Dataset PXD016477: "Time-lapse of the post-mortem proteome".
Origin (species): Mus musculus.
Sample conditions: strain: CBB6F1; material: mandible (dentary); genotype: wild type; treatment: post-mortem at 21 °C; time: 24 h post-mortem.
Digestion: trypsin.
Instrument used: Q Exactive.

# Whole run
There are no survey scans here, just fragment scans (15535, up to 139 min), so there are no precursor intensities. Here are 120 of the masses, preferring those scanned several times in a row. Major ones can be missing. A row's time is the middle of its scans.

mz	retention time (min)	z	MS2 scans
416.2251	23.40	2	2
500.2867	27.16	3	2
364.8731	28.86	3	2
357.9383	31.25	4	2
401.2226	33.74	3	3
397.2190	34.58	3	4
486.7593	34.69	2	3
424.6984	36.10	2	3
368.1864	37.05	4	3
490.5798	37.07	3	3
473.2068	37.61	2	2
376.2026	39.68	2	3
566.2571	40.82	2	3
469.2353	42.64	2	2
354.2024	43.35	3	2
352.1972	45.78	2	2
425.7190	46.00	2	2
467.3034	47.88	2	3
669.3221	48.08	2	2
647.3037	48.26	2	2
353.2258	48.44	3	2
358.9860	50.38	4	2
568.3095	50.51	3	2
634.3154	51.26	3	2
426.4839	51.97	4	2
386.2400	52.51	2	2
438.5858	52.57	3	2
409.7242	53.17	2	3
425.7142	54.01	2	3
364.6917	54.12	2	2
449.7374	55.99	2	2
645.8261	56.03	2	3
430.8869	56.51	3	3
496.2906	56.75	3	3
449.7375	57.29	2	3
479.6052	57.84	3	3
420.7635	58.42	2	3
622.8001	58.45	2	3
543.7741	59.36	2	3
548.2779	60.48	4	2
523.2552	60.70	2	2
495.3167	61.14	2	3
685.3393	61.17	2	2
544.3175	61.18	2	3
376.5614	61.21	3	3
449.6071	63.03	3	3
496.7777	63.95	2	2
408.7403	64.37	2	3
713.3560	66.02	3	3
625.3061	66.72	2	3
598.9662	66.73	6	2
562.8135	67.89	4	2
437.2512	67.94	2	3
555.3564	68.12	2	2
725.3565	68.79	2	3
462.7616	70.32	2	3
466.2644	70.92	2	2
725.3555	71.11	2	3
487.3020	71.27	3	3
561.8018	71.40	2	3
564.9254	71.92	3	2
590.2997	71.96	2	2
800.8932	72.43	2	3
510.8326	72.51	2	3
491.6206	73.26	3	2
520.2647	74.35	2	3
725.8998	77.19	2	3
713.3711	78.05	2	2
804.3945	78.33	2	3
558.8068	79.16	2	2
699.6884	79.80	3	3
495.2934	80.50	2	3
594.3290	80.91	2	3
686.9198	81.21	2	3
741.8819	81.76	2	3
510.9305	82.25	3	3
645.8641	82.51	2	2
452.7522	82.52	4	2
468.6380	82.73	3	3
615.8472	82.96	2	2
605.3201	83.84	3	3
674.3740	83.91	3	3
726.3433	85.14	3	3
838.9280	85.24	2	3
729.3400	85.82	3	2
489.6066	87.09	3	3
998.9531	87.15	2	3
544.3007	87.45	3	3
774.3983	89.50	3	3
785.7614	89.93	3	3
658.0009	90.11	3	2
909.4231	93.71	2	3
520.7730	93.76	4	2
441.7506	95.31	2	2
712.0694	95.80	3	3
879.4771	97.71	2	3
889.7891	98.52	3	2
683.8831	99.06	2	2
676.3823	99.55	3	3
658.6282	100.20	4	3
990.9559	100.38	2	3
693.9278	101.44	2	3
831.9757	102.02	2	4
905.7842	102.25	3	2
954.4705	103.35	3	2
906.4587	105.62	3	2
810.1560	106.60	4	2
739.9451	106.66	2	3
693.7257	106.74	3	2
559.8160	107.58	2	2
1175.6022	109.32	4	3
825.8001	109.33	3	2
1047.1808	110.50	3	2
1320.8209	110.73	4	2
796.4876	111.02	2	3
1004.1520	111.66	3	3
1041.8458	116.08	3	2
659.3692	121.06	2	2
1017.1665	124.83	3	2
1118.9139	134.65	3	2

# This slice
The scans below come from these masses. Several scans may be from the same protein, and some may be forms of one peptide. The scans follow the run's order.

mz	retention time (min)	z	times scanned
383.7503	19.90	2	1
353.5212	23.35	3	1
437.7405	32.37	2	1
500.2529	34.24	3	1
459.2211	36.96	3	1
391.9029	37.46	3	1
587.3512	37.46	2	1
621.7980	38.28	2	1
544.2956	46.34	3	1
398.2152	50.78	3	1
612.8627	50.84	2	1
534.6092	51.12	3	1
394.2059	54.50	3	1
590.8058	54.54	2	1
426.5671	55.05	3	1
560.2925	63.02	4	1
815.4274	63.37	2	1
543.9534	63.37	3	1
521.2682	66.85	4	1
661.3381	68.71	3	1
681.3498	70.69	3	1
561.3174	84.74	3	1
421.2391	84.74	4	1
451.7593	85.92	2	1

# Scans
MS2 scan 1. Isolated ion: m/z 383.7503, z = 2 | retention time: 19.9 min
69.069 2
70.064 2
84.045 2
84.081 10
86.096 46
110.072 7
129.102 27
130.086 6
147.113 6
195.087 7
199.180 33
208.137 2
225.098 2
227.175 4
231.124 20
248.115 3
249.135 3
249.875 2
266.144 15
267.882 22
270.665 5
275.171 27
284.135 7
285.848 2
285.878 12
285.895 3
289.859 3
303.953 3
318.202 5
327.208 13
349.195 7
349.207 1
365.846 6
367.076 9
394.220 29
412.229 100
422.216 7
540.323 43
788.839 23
Possible identities:
1. ILKHGAK - 0.95
From: Myosin regulatory light chain 12B (Myl12b, Q3THE2) (or a close relative)
Matched peaks: 147.11 = y1; 275.17 = y3; 412.23 = y4; 540.32 = y5; 270.67 = y5^2+; 327.21 = y6^2+; 227.18 = b2; 129.10 = y1-H2O; 130.09 = y1-NH3; 394.22 = y4-H2O; 199.18 = a2; 195.09 = internal HG; 84.08 = immonium K-NH3; 86.10 = immonium L/I; 110.07 = immonium H

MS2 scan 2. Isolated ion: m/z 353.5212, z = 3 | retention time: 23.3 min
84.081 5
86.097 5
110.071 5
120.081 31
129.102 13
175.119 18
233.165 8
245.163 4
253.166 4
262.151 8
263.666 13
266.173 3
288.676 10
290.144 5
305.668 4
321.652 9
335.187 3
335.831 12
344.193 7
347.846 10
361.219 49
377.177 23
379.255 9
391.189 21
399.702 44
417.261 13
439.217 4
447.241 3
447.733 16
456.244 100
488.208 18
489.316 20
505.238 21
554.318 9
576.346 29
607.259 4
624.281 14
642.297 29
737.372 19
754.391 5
Possible identities:
1. FIRHQSDR - 0.99
From: Large ribosomal subunit protein eL32 (Rpl32, P62911) (or a close relative)
Matched peaks: 175.12 = y1; 290.14 = y2; 377.18 = y3; 505.24 = y4; 642.30 = y5; 321.65 = y5^2+; 399.70 = y6^2+; 456.24 = y7^2+; 417.26 = b3; 554.32 = b4; 488.21 = y4-NH3; 624.28 = y5-H2O; 391.19 = y6-NH3^2+; 447.24 = y7-H2O^2+; 447.73 = y7-NH3^2+; 233.17 = a2; 347.85 = p-NH3^3+; 86.10 = immonium L/I; 110.07 = immonium H; 120.08 = immonium F

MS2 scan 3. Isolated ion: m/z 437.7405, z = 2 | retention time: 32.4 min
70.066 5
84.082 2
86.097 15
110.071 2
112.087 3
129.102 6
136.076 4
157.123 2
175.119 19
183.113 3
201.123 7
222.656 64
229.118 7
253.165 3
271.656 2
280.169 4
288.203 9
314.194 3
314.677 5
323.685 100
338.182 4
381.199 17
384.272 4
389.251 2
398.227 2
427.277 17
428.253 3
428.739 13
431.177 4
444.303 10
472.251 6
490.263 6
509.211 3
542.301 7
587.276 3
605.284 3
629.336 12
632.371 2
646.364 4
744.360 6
Possible identities:
1. SLDDRIR - 0.60
2. LSDDRIR - 0.30
From: Protein Shroom1 (Shroom1, Q5SX79), if the peptide is right
Matched peaks under the best match: 175.12 = y1; 288.20 = y2; 444.30 = y3; 280.17 = y4^2+; 201.12 = b2; 431.18 = b4; 587.28 = b5; 427.28 = y3-NH3; 542.30 = y4-NH3; 271.66 = y4-NH3^2+; 183.11 = b2-H2O; 428.74 = p-H2O^2+; 86.10 = immonium L/I; 112.09 = immonium R-NH3

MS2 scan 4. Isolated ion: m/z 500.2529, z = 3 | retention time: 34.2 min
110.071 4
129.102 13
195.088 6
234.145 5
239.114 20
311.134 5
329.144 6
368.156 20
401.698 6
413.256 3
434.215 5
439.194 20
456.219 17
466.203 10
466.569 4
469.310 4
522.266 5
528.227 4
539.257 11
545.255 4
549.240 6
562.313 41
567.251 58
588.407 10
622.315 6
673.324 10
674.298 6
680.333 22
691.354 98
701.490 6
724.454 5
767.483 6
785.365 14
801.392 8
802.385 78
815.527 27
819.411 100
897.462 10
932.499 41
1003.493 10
Possible identities:
1. THEAQIQEMRQK - 0.99
From: Myosin-9 (Myh9, Q8VDD5)
Matched peaks: 562.31 = y4; 691.35 = y5; 819.41 = y6; 932.50 = y7; 466.57 = y11^3+; 239.11 = b2; 368.16 = b3; 439.19 = b4; 567.25 = b5; 680.33 = b6; 129.10 = y1-H2O; 802.39 = y6-NH3; 401.70 = y6-NH3^2+; 522.27 = y8-NH3^2+; 549.24 = b5-H2O; 539.26 = a5; 311.13 = internal EAQ-H2O; 329.14 = internal EAQ; 466.20 = internal HEAQ; 110.07 = immonium H

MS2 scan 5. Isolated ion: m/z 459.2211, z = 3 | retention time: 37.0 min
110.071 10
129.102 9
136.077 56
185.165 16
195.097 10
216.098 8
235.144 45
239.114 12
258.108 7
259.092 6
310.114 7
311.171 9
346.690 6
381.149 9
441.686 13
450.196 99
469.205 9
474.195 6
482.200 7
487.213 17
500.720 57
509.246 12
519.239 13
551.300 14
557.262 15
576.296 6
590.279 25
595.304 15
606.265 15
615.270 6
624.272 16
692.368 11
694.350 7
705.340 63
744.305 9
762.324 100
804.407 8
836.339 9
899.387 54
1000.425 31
Possible identities: no reliable match

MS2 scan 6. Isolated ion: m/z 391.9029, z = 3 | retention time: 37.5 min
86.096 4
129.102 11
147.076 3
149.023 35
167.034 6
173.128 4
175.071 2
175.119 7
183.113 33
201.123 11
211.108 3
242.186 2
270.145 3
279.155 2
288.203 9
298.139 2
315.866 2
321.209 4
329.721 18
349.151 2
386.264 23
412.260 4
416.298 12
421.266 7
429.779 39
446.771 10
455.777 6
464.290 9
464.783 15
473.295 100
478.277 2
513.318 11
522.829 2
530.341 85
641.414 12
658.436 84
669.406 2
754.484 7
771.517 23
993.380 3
Possible identities:
1. EVSSLKNKLR - 0.99
From: Myosin-9 (Myh9, Q8VDD5)
Matched peaks: 175.12 = y1; 288.20 = y2; 416.30 = y3; 530.34 = y4; 658.44 = y5; 329.72 = y5^2+; 771.52 = y6; 386.26 = y6^2+; 429.78 = y7^2+; 473.30 = y8^2+; 315.87 = y8^3+; 522.83 = y9^2+; 513.32 = y4-NH3; 641.41 = y5-NH3; 321.21 = y5-NH3^2+; 421.27 = y7-NH3^2+; 464.29 = y8-H2O^2+; 464.78 = y8-NH3^2+; 211.11 = b2-H2O; 298.14 = b3-H2O; 201.12 = a2; 147.08 = internal SS-CO; 175.07 = internal SS; 242.19 = internal LK; 86.10 = immonium L/I

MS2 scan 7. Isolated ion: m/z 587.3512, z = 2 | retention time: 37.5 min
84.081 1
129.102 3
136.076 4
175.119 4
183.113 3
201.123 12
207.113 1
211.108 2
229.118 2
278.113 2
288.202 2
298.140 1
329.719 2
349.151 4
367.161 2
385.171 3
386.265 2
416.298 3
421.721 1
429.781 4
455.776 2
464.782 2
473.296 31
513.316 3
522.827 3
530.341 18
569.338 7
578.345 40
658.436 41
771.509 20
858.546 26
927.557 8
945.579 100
Same neutral mass as scan 6, in a different charge state and at about the same time. Shared peaks include scan 6's y4, y5, y5^2+, y6, y6^2+, y7^2+, y8^2+ and y9^2+.
Possible identities:
1. EVSSLKNKLR - 0.99
From: Myosin-9 (Myh9, Q8VDD5)
Matched peaks: 175.12 = y1; 288.20 = y2; 416.30 = y3; 530.34 = y4; 658.44 = y5; 329.72 = y5^2+; 771.51 = y6; 386.27 = y6^2+; 858.55 = y7; 429.78 = y7^2+; 945.58 = y8; 473.30 = y8^2+; 522.83 = y9^2+; 229.12 = b2; 513.32 = y4-NH3; 464.78 = y8-NH3^2+; 211.11 = b2-H2O; 298.14 = b3-H2O; 385.17 = b4-H2O; 201.12 = a2; 578.35 = p-H2O^2+; 84.08 = immonium K-NH3

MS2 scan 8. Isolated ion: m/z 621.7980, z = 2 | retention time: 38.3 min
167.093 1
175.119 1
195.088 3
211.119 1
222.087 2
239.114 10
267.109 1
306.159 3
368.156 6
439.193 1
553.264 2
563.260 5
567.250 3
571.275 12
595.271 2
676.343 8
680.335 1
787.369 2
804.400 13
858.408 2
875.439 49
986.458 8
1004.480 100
Against scan 4, the neutral mass is about 256.16 Da lighter. Shared peaks include scan 4's b2, b3, b4, b5 and b6. Shifted by that mass: that scan's y4 to 306.16 (y2 here), y6 to 563.26 (y4 here), y7 to 676.34 (y5 here).
Possible identities:
1. THEAQIQEMR - 0.99
From: Myosin-9 (Myh9, Q8VDD5)
Matched peaks: 175.12 = y1; 306.16 = y2; 563.26 = y4; 676.34 = y5; 804.40 = y6; 875.44 = y7; 1004.48 = y8; 571.28 = y9^2+; 239.11 = b2; 368.16 = b3; 439.19 = b4; 567.25 = b5; 680.34 = b6; 787.37 = y6-NH3; 858.41 = y7-NH3; 211.12 = a2; 267.11 = internal HE

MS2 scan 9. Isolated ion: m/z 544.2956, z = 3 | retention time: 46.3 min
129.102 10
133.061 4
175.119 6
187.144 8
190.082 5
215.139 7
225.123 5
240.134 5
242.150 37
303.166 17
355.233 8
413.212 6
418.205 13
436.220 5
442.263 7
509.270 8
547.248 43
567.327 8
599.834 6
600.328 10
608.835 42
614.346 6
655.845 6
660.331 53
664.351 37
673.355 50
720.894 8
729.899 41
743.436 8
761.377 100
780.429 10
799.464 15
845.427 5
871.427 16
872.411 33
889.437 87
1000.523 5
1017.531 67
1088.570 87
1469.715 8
Possible identities:
1. ATLEKAKQTLENER - 0.99
From: Myosin-9 (Myh9, Q8VDD5)
Matched peaks: 175.12 = y1; 418.21 = y3; 547.25 = y4; 660.33 = y5; 761.38 = y6; 889.44 = y7; 1017.53 = y8; 509.27 = y8^2+; 1088.57 = y9; 608.84 = y10^2+; 673.36 = y11^2+; 729.90 = y12^2+; 780.43 = y13^2+; 614.35 = b6; 871.43 = y7-H2O; 872.41 = y7-NH3; 436.22 = y7-H2O^2+; 599.83 = y10-H2O^2+; 600.33 = y10-NH3^2+; 664.35 = y11-H2O^2+; 720.89 = y12-H2O^2+; 655.85 = b12-NH3^2+; 187.14 = internal TL-CO; 215.14 = internal TL; 442.26 = internal LEKA

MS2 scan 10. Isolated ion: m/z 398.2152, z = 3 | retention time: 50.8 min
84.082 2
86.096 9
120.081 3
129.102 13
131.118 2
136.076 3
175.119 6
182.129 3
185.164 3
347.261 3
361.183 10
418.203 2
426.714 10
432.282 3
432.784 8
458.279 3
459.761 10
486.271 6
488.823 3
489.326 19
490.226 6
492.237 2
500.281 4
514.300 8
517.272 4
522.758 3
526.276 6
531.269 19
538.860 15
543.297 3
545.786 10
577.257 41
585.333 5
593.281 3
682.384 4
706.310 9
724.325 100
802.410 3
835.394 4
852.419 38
Possible identities:
1. LQVKFSEGER - 0.99
From: Myosin-9 (Myh9, Q8VDD5)
Matched peaks: 175.12 = y1; 361.18 = y3; 490.23 = y4; 577.26 = y5; 724.33 = y6; 852.42 = y7; 426.71 = y7^2+; 706.31 = y6-H2O; 835.39 = y7-NH3; 418.20 = y7-NH3^2+; 531.27 = y9-H2O^2+; 84.08 = immonium K-NH3; 86.10 = immonium L/I; 120.08 = immonium F

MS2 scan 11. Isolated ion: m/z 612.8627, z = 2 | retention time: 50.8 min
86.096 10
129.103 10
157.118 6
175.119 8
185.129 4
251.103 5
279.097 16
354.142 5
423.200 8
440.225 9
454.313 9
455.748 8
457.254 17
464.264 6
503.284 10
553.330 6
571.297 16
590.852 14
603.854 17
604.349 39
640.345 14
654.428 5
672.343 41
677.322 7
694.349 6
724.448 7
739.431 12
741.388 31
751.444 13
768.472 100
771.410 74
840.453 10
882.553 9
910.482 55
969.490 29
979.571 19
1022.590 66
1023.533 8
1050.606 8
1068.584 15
Possible identities:
1. LAIRVTNPNAR - 0.99
From: Large ribosomal subunit protein eL32 (Rpl32, P62911)
Matched peaks: 175.12 = y1; 457.25 = y4; 571.30 = y5; 672.34 = y6; 771.41 = y7; 464.26 = y8^2+; 185.13 = b2; 454.31 = b4; 654.43 = b6; 768.47 = b7; 979.57 = b9; 1050.61 = b10; 440.23 = y4-NH3; 910.48 = y8-NH3; 455.75 = y8-NH3^2+; 1022.59 = y9-H2O; 751.44 = b7-NH3; 603.85 = p-H2O^2+; 604.35 = p-NH3^2+; 86.10 = immonium L/I

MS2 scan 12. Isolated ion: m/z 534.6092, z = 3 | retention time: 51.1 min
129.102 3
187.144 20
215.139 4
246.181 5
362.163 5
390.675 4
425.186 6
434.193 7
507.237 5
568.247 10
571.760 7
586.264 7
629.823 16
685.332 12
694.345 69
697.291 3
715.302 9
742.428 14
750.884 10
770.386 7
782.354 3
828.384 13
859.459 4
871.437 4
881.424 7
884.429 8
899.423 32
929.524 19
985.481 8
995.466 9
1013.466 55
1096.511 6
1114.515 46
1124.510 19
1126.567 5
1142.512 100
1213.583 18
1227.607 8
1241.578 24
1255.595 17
Possible identities:
1. TLENERGELANEVK - 0.90
From: Myosin-9 (Myh9, Q8VDD5)
Matched peaks: 246.18 = y2; 859.46 = y8; 629.82 = y11^2+; 694.35 = y12^2+; 750.88 = y13^2+; 215.14 = b2; 1227.61 = b11; 129.10 = y1-H2O; 187.14 = a2

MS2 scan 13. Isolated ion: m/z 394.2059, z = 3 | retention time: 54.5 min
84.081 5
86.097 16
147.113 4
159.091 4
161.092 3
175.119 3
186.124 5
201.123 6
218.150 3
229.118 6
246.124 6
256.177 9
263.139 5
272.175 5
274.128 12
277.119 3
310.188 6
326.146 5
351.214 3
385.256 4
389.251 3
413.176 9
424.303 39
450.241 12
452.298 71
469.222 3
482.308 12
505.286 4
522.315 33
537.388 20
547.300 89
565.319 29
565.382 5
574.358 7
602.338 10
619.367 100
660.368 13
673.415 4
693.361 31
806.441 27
Possible identities:
1. TSWIKDTMAK - 0.98
From: Kallikrein 1-related peptidase b27 (Klk1b27, Q9JM71) (or a close relative)
Matched peaks: 147.11 = y1; 218.15 = y2; 450.24 = y4; 693.36 = y6; 806.44 = y7; 201.12 = y2-NH3; 274.13 = y5-H2O^2+; 161.09 = a2; 84.08 = immonium K-NH3; 86.10 = immonium L/I; 159.09 = immonium W

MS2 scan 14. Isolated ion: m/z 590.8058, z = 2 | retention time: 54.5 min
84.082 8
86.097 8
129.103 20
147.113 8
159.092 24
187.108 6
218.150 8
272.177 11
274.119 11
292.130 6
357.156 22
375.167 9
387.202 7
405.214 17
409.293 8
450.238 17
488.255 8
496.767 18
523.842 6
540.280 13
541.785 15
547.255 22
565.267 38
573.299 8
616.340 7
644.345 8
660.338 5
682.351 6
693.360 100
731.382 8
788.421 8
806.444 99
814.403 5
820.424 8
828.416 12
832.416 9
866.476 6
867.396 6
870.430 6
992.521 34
Same neutral mass as scan 13, at another charge and at about the same time. The peaks in common include that scan's y1, y2, y4, y6 and y7.
Possible identities:
1. TSWIKDTMAK - 0.99
From: Kallikrein 1-related peptidase b27 (Klk1b27, Q9JM71) (or a close relative)
Matched peaks: 147.11 = y1; 218.15 = y2; 450.24 = y4; 565.27 = y5; 693.36 = y6; 806.44 = y7; 992.52 = y8; 496.77 = y8^2+; 540.28 = y9^2+; 375.17 = b3; 488.26 = b4; 616.34 = b5; 731.38 = b6; 832.42 = b7; 129.10 = y1-H2O; 547.26 = y5-H2O; 788.42 = y7-H2O; 357.16 = b3-H2O; 814.40 = b7-H2O; 274.12 = internal SW; 387.20 = internal SWI; 84.08 = immonium K-NH3; 86.10 = immonium L/I; 159.09 = immonium W

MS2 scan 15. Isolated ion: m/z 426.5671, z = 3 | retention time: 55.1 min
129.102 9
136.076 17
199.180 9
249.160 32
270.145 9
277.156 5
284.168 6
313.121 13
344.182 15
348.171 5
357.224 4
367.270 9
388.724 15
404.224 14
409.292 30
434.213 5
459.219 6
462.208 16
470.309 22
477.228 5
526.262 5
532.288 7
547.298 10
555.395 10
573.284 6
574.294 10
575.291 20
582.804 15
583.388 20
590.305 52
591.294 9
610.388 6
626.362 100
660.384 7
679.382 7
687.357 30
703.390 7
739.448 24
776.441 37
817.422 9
Possible identities:
1. SETALPGAFKTR - 0.50
From: Myosin-9 (Myh9, Q8VDD5), if the peptide is right
Matched peaks: 679.38 = y6; 776.44 = y7; 388.72 = y7^2+

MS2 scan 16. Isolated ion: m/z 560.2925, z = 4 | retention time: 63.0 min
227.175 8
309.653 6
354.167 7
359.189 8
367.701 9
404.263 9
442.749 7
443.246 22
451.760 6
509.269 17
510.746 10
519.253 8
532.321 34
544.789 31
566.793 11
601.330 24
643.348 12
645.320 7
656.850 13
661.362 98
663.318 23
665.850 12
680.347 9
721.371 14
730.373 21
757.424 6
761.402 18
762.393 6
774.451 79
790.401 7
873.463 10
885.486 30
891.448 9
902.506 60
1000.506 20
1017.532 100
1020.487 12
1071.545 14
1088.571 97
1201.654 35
Possible identities:
1. QKHSQAVEELADQLEQTKR - 0.99
From: Myosin-9 (Myh9, Q8VDD5)
Matched peaks: 404.26 = y3; 532.32 = y4; 661.36 = y5; 774.45 = y6; 902.51 = y7; 451.76 = y7^2+; 1017.53 = y8; 509.27 = y8^2+; 1088.57 = y9; 544.79 = y9^2+; 1201.65 = y10; 601.33 = y10^2+; 665.85 = y11^2+; 730.37 = y12^2+; 680.35 = b6; 519.25 = b9^2+; 643.35 = y5-H2O; 757.42 = y6-NH3; 885.49 = y7-NH3; 442.75 = y7-H2O^2+; 443.25 = y7-NH3^2+; 1000.51 = y8-NH3; 1071.55 = y9-NH3; 656.85 = y11-H2O^2+; 721.37 = y12-H2O^2+; 663.32 = b6-NH3; 761.40 = b7-H2O; 762.39 = b7-NH3; 510.75 = b9-NH3^2+; 566.79 = b10-H2O^2+

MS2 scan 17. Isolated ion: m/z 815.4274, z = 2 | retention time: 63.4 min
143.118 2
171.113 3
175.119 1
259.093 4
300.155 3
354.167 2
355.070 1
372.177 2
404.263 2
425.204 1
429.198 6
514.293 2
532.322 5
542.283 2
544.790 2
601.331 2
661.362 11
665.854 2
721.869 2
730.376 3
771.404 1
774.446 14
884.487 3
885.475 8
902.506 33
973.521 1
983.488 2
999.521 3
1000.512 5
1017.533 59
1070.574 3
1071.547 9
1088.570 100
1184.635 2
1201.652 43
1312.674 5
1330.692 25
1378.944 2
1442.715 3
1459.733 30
Compared with scan 16, the neutral mass is about 608.30 Da lighter. Shared peaks include scan 16's y7, y8, y9, y9^2+, y10, y10^2+, y11^2+ and y12^2+.
Possible identities:
1. AVEELADQLEQTKR - 0.99
From: Myosin-9 (Myh9, Q8VDD5)
Matched peaks: 175.12 = y1; 404.26 = y3; 532.32 = y4; 661.36 = y5; 774.45 = y6; 902.51 = y7; 1017.53 = y8; 1088.57 = y9; 544.79 = y9^2+; 1201.65 = y10; 601.33 = y10^2+; 1330.69 = y11; 665.85 = y11^2+; 1459.73 = y12; 730.38 = y12^2+; 171.11 = b2; 300.16 = b3; 429.20 = b4; 542.28 = b5; 884.49 = y7-H2O; 885.48 = y7-NH3; 999.52 = y8-H2O; 1000.51 = y8-NH3; 1071.55 = y9-NH3; 1184.64 = y10-NH3; 1442.72 = y12-NH3; 143.12 = a2; 259.09 = internal EE; 354.17 = internal EEL-H2O; 372.18 = internal EEL

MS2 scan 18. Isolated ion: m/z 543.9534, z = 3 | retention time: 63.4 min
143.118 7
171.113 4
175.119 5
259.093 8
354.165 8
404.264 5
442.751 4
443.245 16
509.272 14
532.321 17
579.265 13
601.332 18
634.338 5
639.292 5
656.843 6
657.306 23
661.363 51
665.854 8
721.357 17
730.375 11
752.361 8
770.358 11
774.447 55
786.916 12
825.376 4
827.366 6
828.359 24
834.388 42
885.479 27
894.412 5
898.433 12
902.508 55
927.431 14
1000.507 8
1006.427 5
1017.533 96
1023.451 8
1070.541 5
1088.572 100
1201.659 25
The same neutral mass as scan 17, in a different charge state and at about the same time. The peaks in common include that scan's y6, y7, y8, y9, y10, y10^2+, y11^2+ and y12^2+.
Possible identities:
1. AVEELADQLEQTKR - 0.99
From: Myosin-9 (Myh9, Q8VDD5)
Matched peaks: 175.12 = y1; 404.26 = y3; 532.32 = y4; 661.36 = y5; 774.45 = y6; 902.51 = y7; 1017.53 = y8; 509.27 = y8^2+; 1088.57 = y9; 1201.66 = y10; 601.33 = y10^2+; 665.85 = y11^2+; 730.38 = y12^2+; 171.11 = b2; 885.48 = y7-NH3; 442.75 = y7-H2O^2+; 443.25 = y7-NH3^2+; 1000.51 = y8-NH3; 656.84 = y11-H2O^2+; 143.12 = a2; 259.09 = internal EE

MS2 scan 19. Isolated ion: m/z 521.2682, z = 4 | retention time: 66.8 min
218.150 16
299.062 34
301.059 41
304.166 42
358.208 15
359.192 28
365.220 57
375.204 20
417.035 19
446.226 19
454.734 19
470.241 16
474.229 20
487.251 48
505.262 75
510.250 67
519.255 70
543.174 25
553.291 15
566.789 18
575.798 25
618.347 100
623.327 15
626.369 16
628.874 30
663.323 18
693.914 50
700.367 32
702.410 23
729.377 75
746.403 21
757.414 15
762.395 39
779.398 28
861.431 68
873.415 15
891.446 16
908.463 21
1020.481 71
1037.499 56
Against scan 16, the neutral mass is about 156.10 Da lighter. The peaks in common include that scan's b9^2+. Shifted by that mass: scan 16's y5 to 505.26 (y4 here), y6 to 618.35 (y5 here), y7 to 746.40 (y6 here), y8 to 861.43 (y7 here).
Possible identities:
1. QKHSQAVEELADQLEQTK - 0.90
From: Myosin-9 (Myh9, Q8VDD5)
Matched peaks: 505.26 = y4; 618.35 = y5; 746.40 = y6; 861.43 = y7; 908.46 = b8; 454.73 = b8^2+; 1037.50 = b9; 519.26 = b9^2+; 575.80 = b10^2+; 446.23 = b12^3+; 358.21 = y3-H2O; 359.19 = y3-NH3; 487.25 = y4-H2O; 729.38 = y6-NH3; 663.32 = b6-NH3; 762.40 = b7-NH3; 1020.48 = b9-NH3; 510.25 = b9-H2O^2+; 566.79 = b10-H2O^2+

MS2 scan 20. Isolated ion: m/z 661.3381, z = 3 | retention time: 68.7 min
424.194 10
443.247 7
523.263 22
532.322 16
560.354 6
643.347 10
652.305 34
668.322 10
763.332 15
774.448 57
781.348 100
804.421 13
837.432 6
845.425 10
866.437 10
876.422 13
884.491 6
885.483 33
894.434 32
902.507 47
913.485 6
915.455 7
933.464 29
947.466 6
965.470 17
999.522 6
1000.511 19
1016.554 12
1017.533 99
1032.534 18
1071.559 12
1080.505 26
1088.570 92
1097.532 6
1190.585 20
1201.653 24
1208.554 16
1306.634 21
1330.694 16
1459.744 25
Relative to scan 16, this peptide measures about 256.15 Da lighter. Shared peaks include that scan's y4, y6, y7, y8, y9 and y10. Moved by the same mass: scan 16's b6 to 424.19 (b4 here).
Possible identities:
1. HSQAVEELADQLEQTKR - 0.99
From: Myosin-9 (Myh9, Q8VDD5)
Matched peaks: 532.32 = y4; 774.45 = y6; 902.51 = y7; 1017.53 = y8; 1088.57 = y9; 1201.65 = y10; 1330.69 = y11; 1459.74 = y12; 424.19 = b4; 523.26 = b5; 652.31 = b6; 781.35 = b7; 894.43 = b8; 965.47 = b9; 1080.51 = b10; 1208.55 = b11; 643.35 = y5-H2O; 884.49 = y7-H2O; 885.48 = y7-NH3; 443.25 = y7-NH3^2+; 999.52 = y8-H2O; 1000.51 = y8-NH3; 763.33 = b7-H2O; 876.42 = b8-H2O; 947.47 = b9-H2O; 866.44 = a8

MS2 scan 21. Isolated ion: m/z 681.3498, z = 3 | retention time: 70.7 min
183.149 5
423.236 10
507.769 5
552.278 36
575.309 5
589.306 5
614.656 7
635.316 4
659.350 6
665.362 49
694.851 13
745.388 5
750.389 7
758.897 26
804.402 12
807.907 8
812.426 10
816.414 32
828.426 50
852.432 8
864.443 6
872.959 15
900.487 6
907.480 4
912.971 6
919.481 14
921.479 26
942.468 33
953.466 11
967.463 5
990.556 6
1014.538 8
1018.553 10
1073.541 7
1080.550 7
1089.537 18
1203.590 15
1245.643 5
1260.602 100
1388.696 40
Possible identities:
1. EAPIDKKGNFNYIEFTR - 0.99
From: Myosin regulatory light chain 12B (Myl12b, Q3THE2)
Matched peaks: 423.24 = y3; 552.28 = y4; 665.36 = y5; 828.43 = y6; 942.47 = y7; 1089.54 = y8; 1203.59 = y9; 1260.60 = y10; 1388.70 = y11; 694.85 = y11^2+; 758.90 = y12^2+; 816.41 = y13^2+; 872.96 = y14^2+; 921.48 = y15^2+; 614.66 = y15^3+; 750.39 = y12-NH3^2+; 807.91 = y13-NH3^2+; 864.44 = y14-NH3^2+; 912.97 = y15-NH3^2+

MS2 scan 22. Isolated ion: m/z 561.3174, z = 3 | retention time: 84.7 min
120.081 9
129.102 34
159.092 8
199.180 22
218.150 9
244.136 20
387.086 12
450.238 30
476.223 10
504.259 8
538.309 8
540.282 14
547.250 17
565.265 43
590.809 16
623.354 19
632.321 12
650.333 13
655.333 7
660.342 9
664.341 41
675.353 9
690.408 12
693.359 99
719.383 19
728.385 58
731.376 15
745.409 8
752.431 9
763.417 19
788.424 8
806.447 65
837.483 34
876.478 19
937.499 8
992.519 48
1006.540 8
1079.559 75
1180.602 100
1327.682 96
Compared with scan 14, this peptide measures about 501.33 Da heavier. Recurring here: scan 14's y2, y4, y5, y6, y7, y8 and y9^2+.
Possible identities:
1. LIKFTSWIKDTMAK - 0.99
From: Kallikrein 1-related peptidase b27 (Klk1b27, Q9JM71) (or a close relative)
Matched peaks: 218.15 = y2; 450.24 = y4; 565.27 = y5; 693.36 = y6; 806.45 = y7; 992.52 = y8; 1079.56 = y9; 540.28 = y9^2+; 1180.60 = y10; 590.81 = y10^2+; 1327.68 = y11; 664.34 = y11^2+; 728.39 = y12^2+; 129.10 = y1-H2O; 547.25 = y5-H2O; 675.35 = y6-H2O; 788.42 = y7-H2O; 655.33 = y11-H2O^2+; 719.38 = y12-H2O^2+; 199.18 = a2; 120.08 = immonium F; 159.09 = immonium W

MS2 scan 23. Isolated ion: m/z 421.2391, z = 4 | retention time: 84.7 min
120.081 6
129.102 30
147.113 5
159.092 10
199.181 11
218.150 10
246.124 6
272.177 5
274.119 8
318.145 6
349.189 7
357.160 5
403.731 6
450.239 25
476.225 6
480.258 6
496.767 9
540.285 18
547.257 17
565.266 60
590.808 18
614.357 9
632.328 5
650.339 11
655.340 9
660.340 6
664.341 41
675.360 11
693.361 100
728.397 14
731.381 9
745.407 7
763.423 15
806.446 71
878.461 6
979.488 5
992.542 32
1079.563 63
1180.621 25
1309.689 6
The same neutral mass as scan 22, at another charge and at about the same time. Shared peaks include scan 22's y6, y7, y9, y9^2+, y10, y10^2+, y11^2+ and y12^2+.
Possible identities:
1. LIKFTSWIKDTMAK - 0.99
From: Kallikrein 1-related peptidase b27 (Klk1b27, Q9JM71) (or a close relative)
Matched peaks: 147.11 = y1; 218.15 = y2; 349.19 = y3; 450.24 = y4; 565.27 = y5; 693.36 = y6; 806.45 = y7; 403.73 = y7^2+; 992.54 = y8; 496.77 = y8^2+; 1079.56 = y9; 540.29 = y9^2+; 1180.62 = y10; 590.81 = y10^2+; 664.34 = y11^2+; 728.40 = y12^2+; 129.10 = y1-H2O; 547.26 = y5-H2O; 675.36 = y6-H2O; 655.34 = y11-H2O^2+; 199.18 = a2; 246.12 = internal SW-CO; 274.12 = internal SW; 120.08 = immonium F; 159.09 = immonium W

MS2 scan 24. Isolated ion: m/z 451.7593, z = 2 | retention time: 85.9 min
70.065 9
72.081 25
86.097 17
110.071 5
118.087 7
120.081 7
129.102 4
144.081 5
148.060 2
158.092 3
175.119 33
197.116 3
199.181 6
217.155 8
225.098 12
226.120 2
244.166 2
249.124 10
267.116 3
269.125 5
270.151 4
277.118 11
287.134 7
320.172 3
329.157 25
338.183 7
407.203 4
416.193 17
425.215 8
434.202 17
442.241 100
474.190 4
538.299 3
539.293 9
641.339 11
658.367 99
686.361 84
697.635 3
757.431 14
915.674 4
Possible identities:
1. RGDLPFVV - 0.98
From: Myosin-9 (Myh9, Q8VDD5)
Matched peaks: 118.09 = y1; 217.16 = y2; 329.16 = b3; 442.24 = b4; 539.29 = b5; 270.15 = b5^2+; 686.36 = b6; 425.22 = b4-NH3; 658.37 = a6; 70.07 = immonium P; 72.08 = immonium V; 86.10 = immonium L/I; 120.08 = immonium F

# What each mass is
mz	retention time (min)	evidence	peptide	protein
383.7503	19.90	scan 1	ILKHGAK	Myl12b (or a close relative)
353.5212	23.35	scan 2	FIRHQSDR	Rpl32 (or a close relative)
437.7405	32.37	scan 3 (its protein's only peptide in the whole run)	SLDDRIR (uncertain)	Shroom1, if the peptide is right (rests on one peptide)
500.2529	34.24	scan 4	THEAQIQEMRQK	Myh9
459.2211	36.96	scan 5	unknown	-
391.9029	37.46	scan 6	EVSSLKNKLR	Myh9
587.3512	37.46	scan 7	EVSSLKNKLR	Myh9
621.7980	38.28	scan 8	THEAQIQEMR	Myh9
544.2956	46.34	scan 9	ATLEKAKQTLENER	Myh9
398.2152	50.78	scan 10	LQVKFSEGER	Myh9
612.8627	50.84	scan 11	LAIRVTNPNAR	Rpl32
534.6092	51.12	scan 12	TLENERGELANEVK	Myh9
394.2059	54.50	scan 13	TSWIKDTMAK	Klk1b27 (or a close relative)
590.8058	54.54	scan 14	TSWIKDTMAK	Klk1b27 (or a close relative)
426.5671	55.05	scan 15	SETALPGAFKTR (only a guess)	Myh9, if the peptide is right
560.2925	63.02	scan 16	QKHSQAVEELADQLEQTKR	Myh9
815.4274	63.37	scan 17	AVEELADQLEQTKR	Myh9
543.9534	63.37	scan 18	AVEELADQLEQTKR	Myh9
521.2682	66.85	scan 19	QKHSQAVEELADQLEQTK	Myh9
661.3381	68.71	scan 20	HSQAVEELADQLEQTKR	Myh9
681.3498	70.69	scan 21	EAPIDKKGNFNYIEFTR	Myl12b
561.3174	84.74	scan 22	LIKFTSWIKDTMAK	Klk1b27 (or a close relative)
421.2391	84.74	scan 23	LIKFTSWIKDTMAK	Klk1b27 (or a close relative)
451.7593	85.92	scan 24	RGDLPFVV	Myh9

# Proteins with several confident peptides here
- Scans 1 and 21: 2 peptides of Myosin regulatory light chain 12B (Myl12b, Q3THE2). These scans cover residues 145-168 of its 172 residues. 1 of the peptides could also come from a close relative.
- Scans 2 and 11: 2 peptides of Large ribosomal subunit protein eL32 (Rpl32, P62911). These scans cover residues 20-27 and 118-128 of its 135 residues. 1 of the peptides could also come from a close relative.
- Scans 4, 6, 7, 8, 9, 10, 12, 16, 17, 18, 19, 20 and 24: 11 peptides of Myosin-9 (Myh9, Q8VDD5). These scans cover residues 1182-1210, 1213-1234, 1257-1266 and 1913-1930 of its 1960 residues. Scan 15 may belong here too.
- Scans 13, 14, 22 and 23: 2 peptides of Kallikrein 1-related peptidase b27 (Klk1b27, Q9JM71). These scans cover residues 248-261 of its 263 residues. Each could also come from a close relative.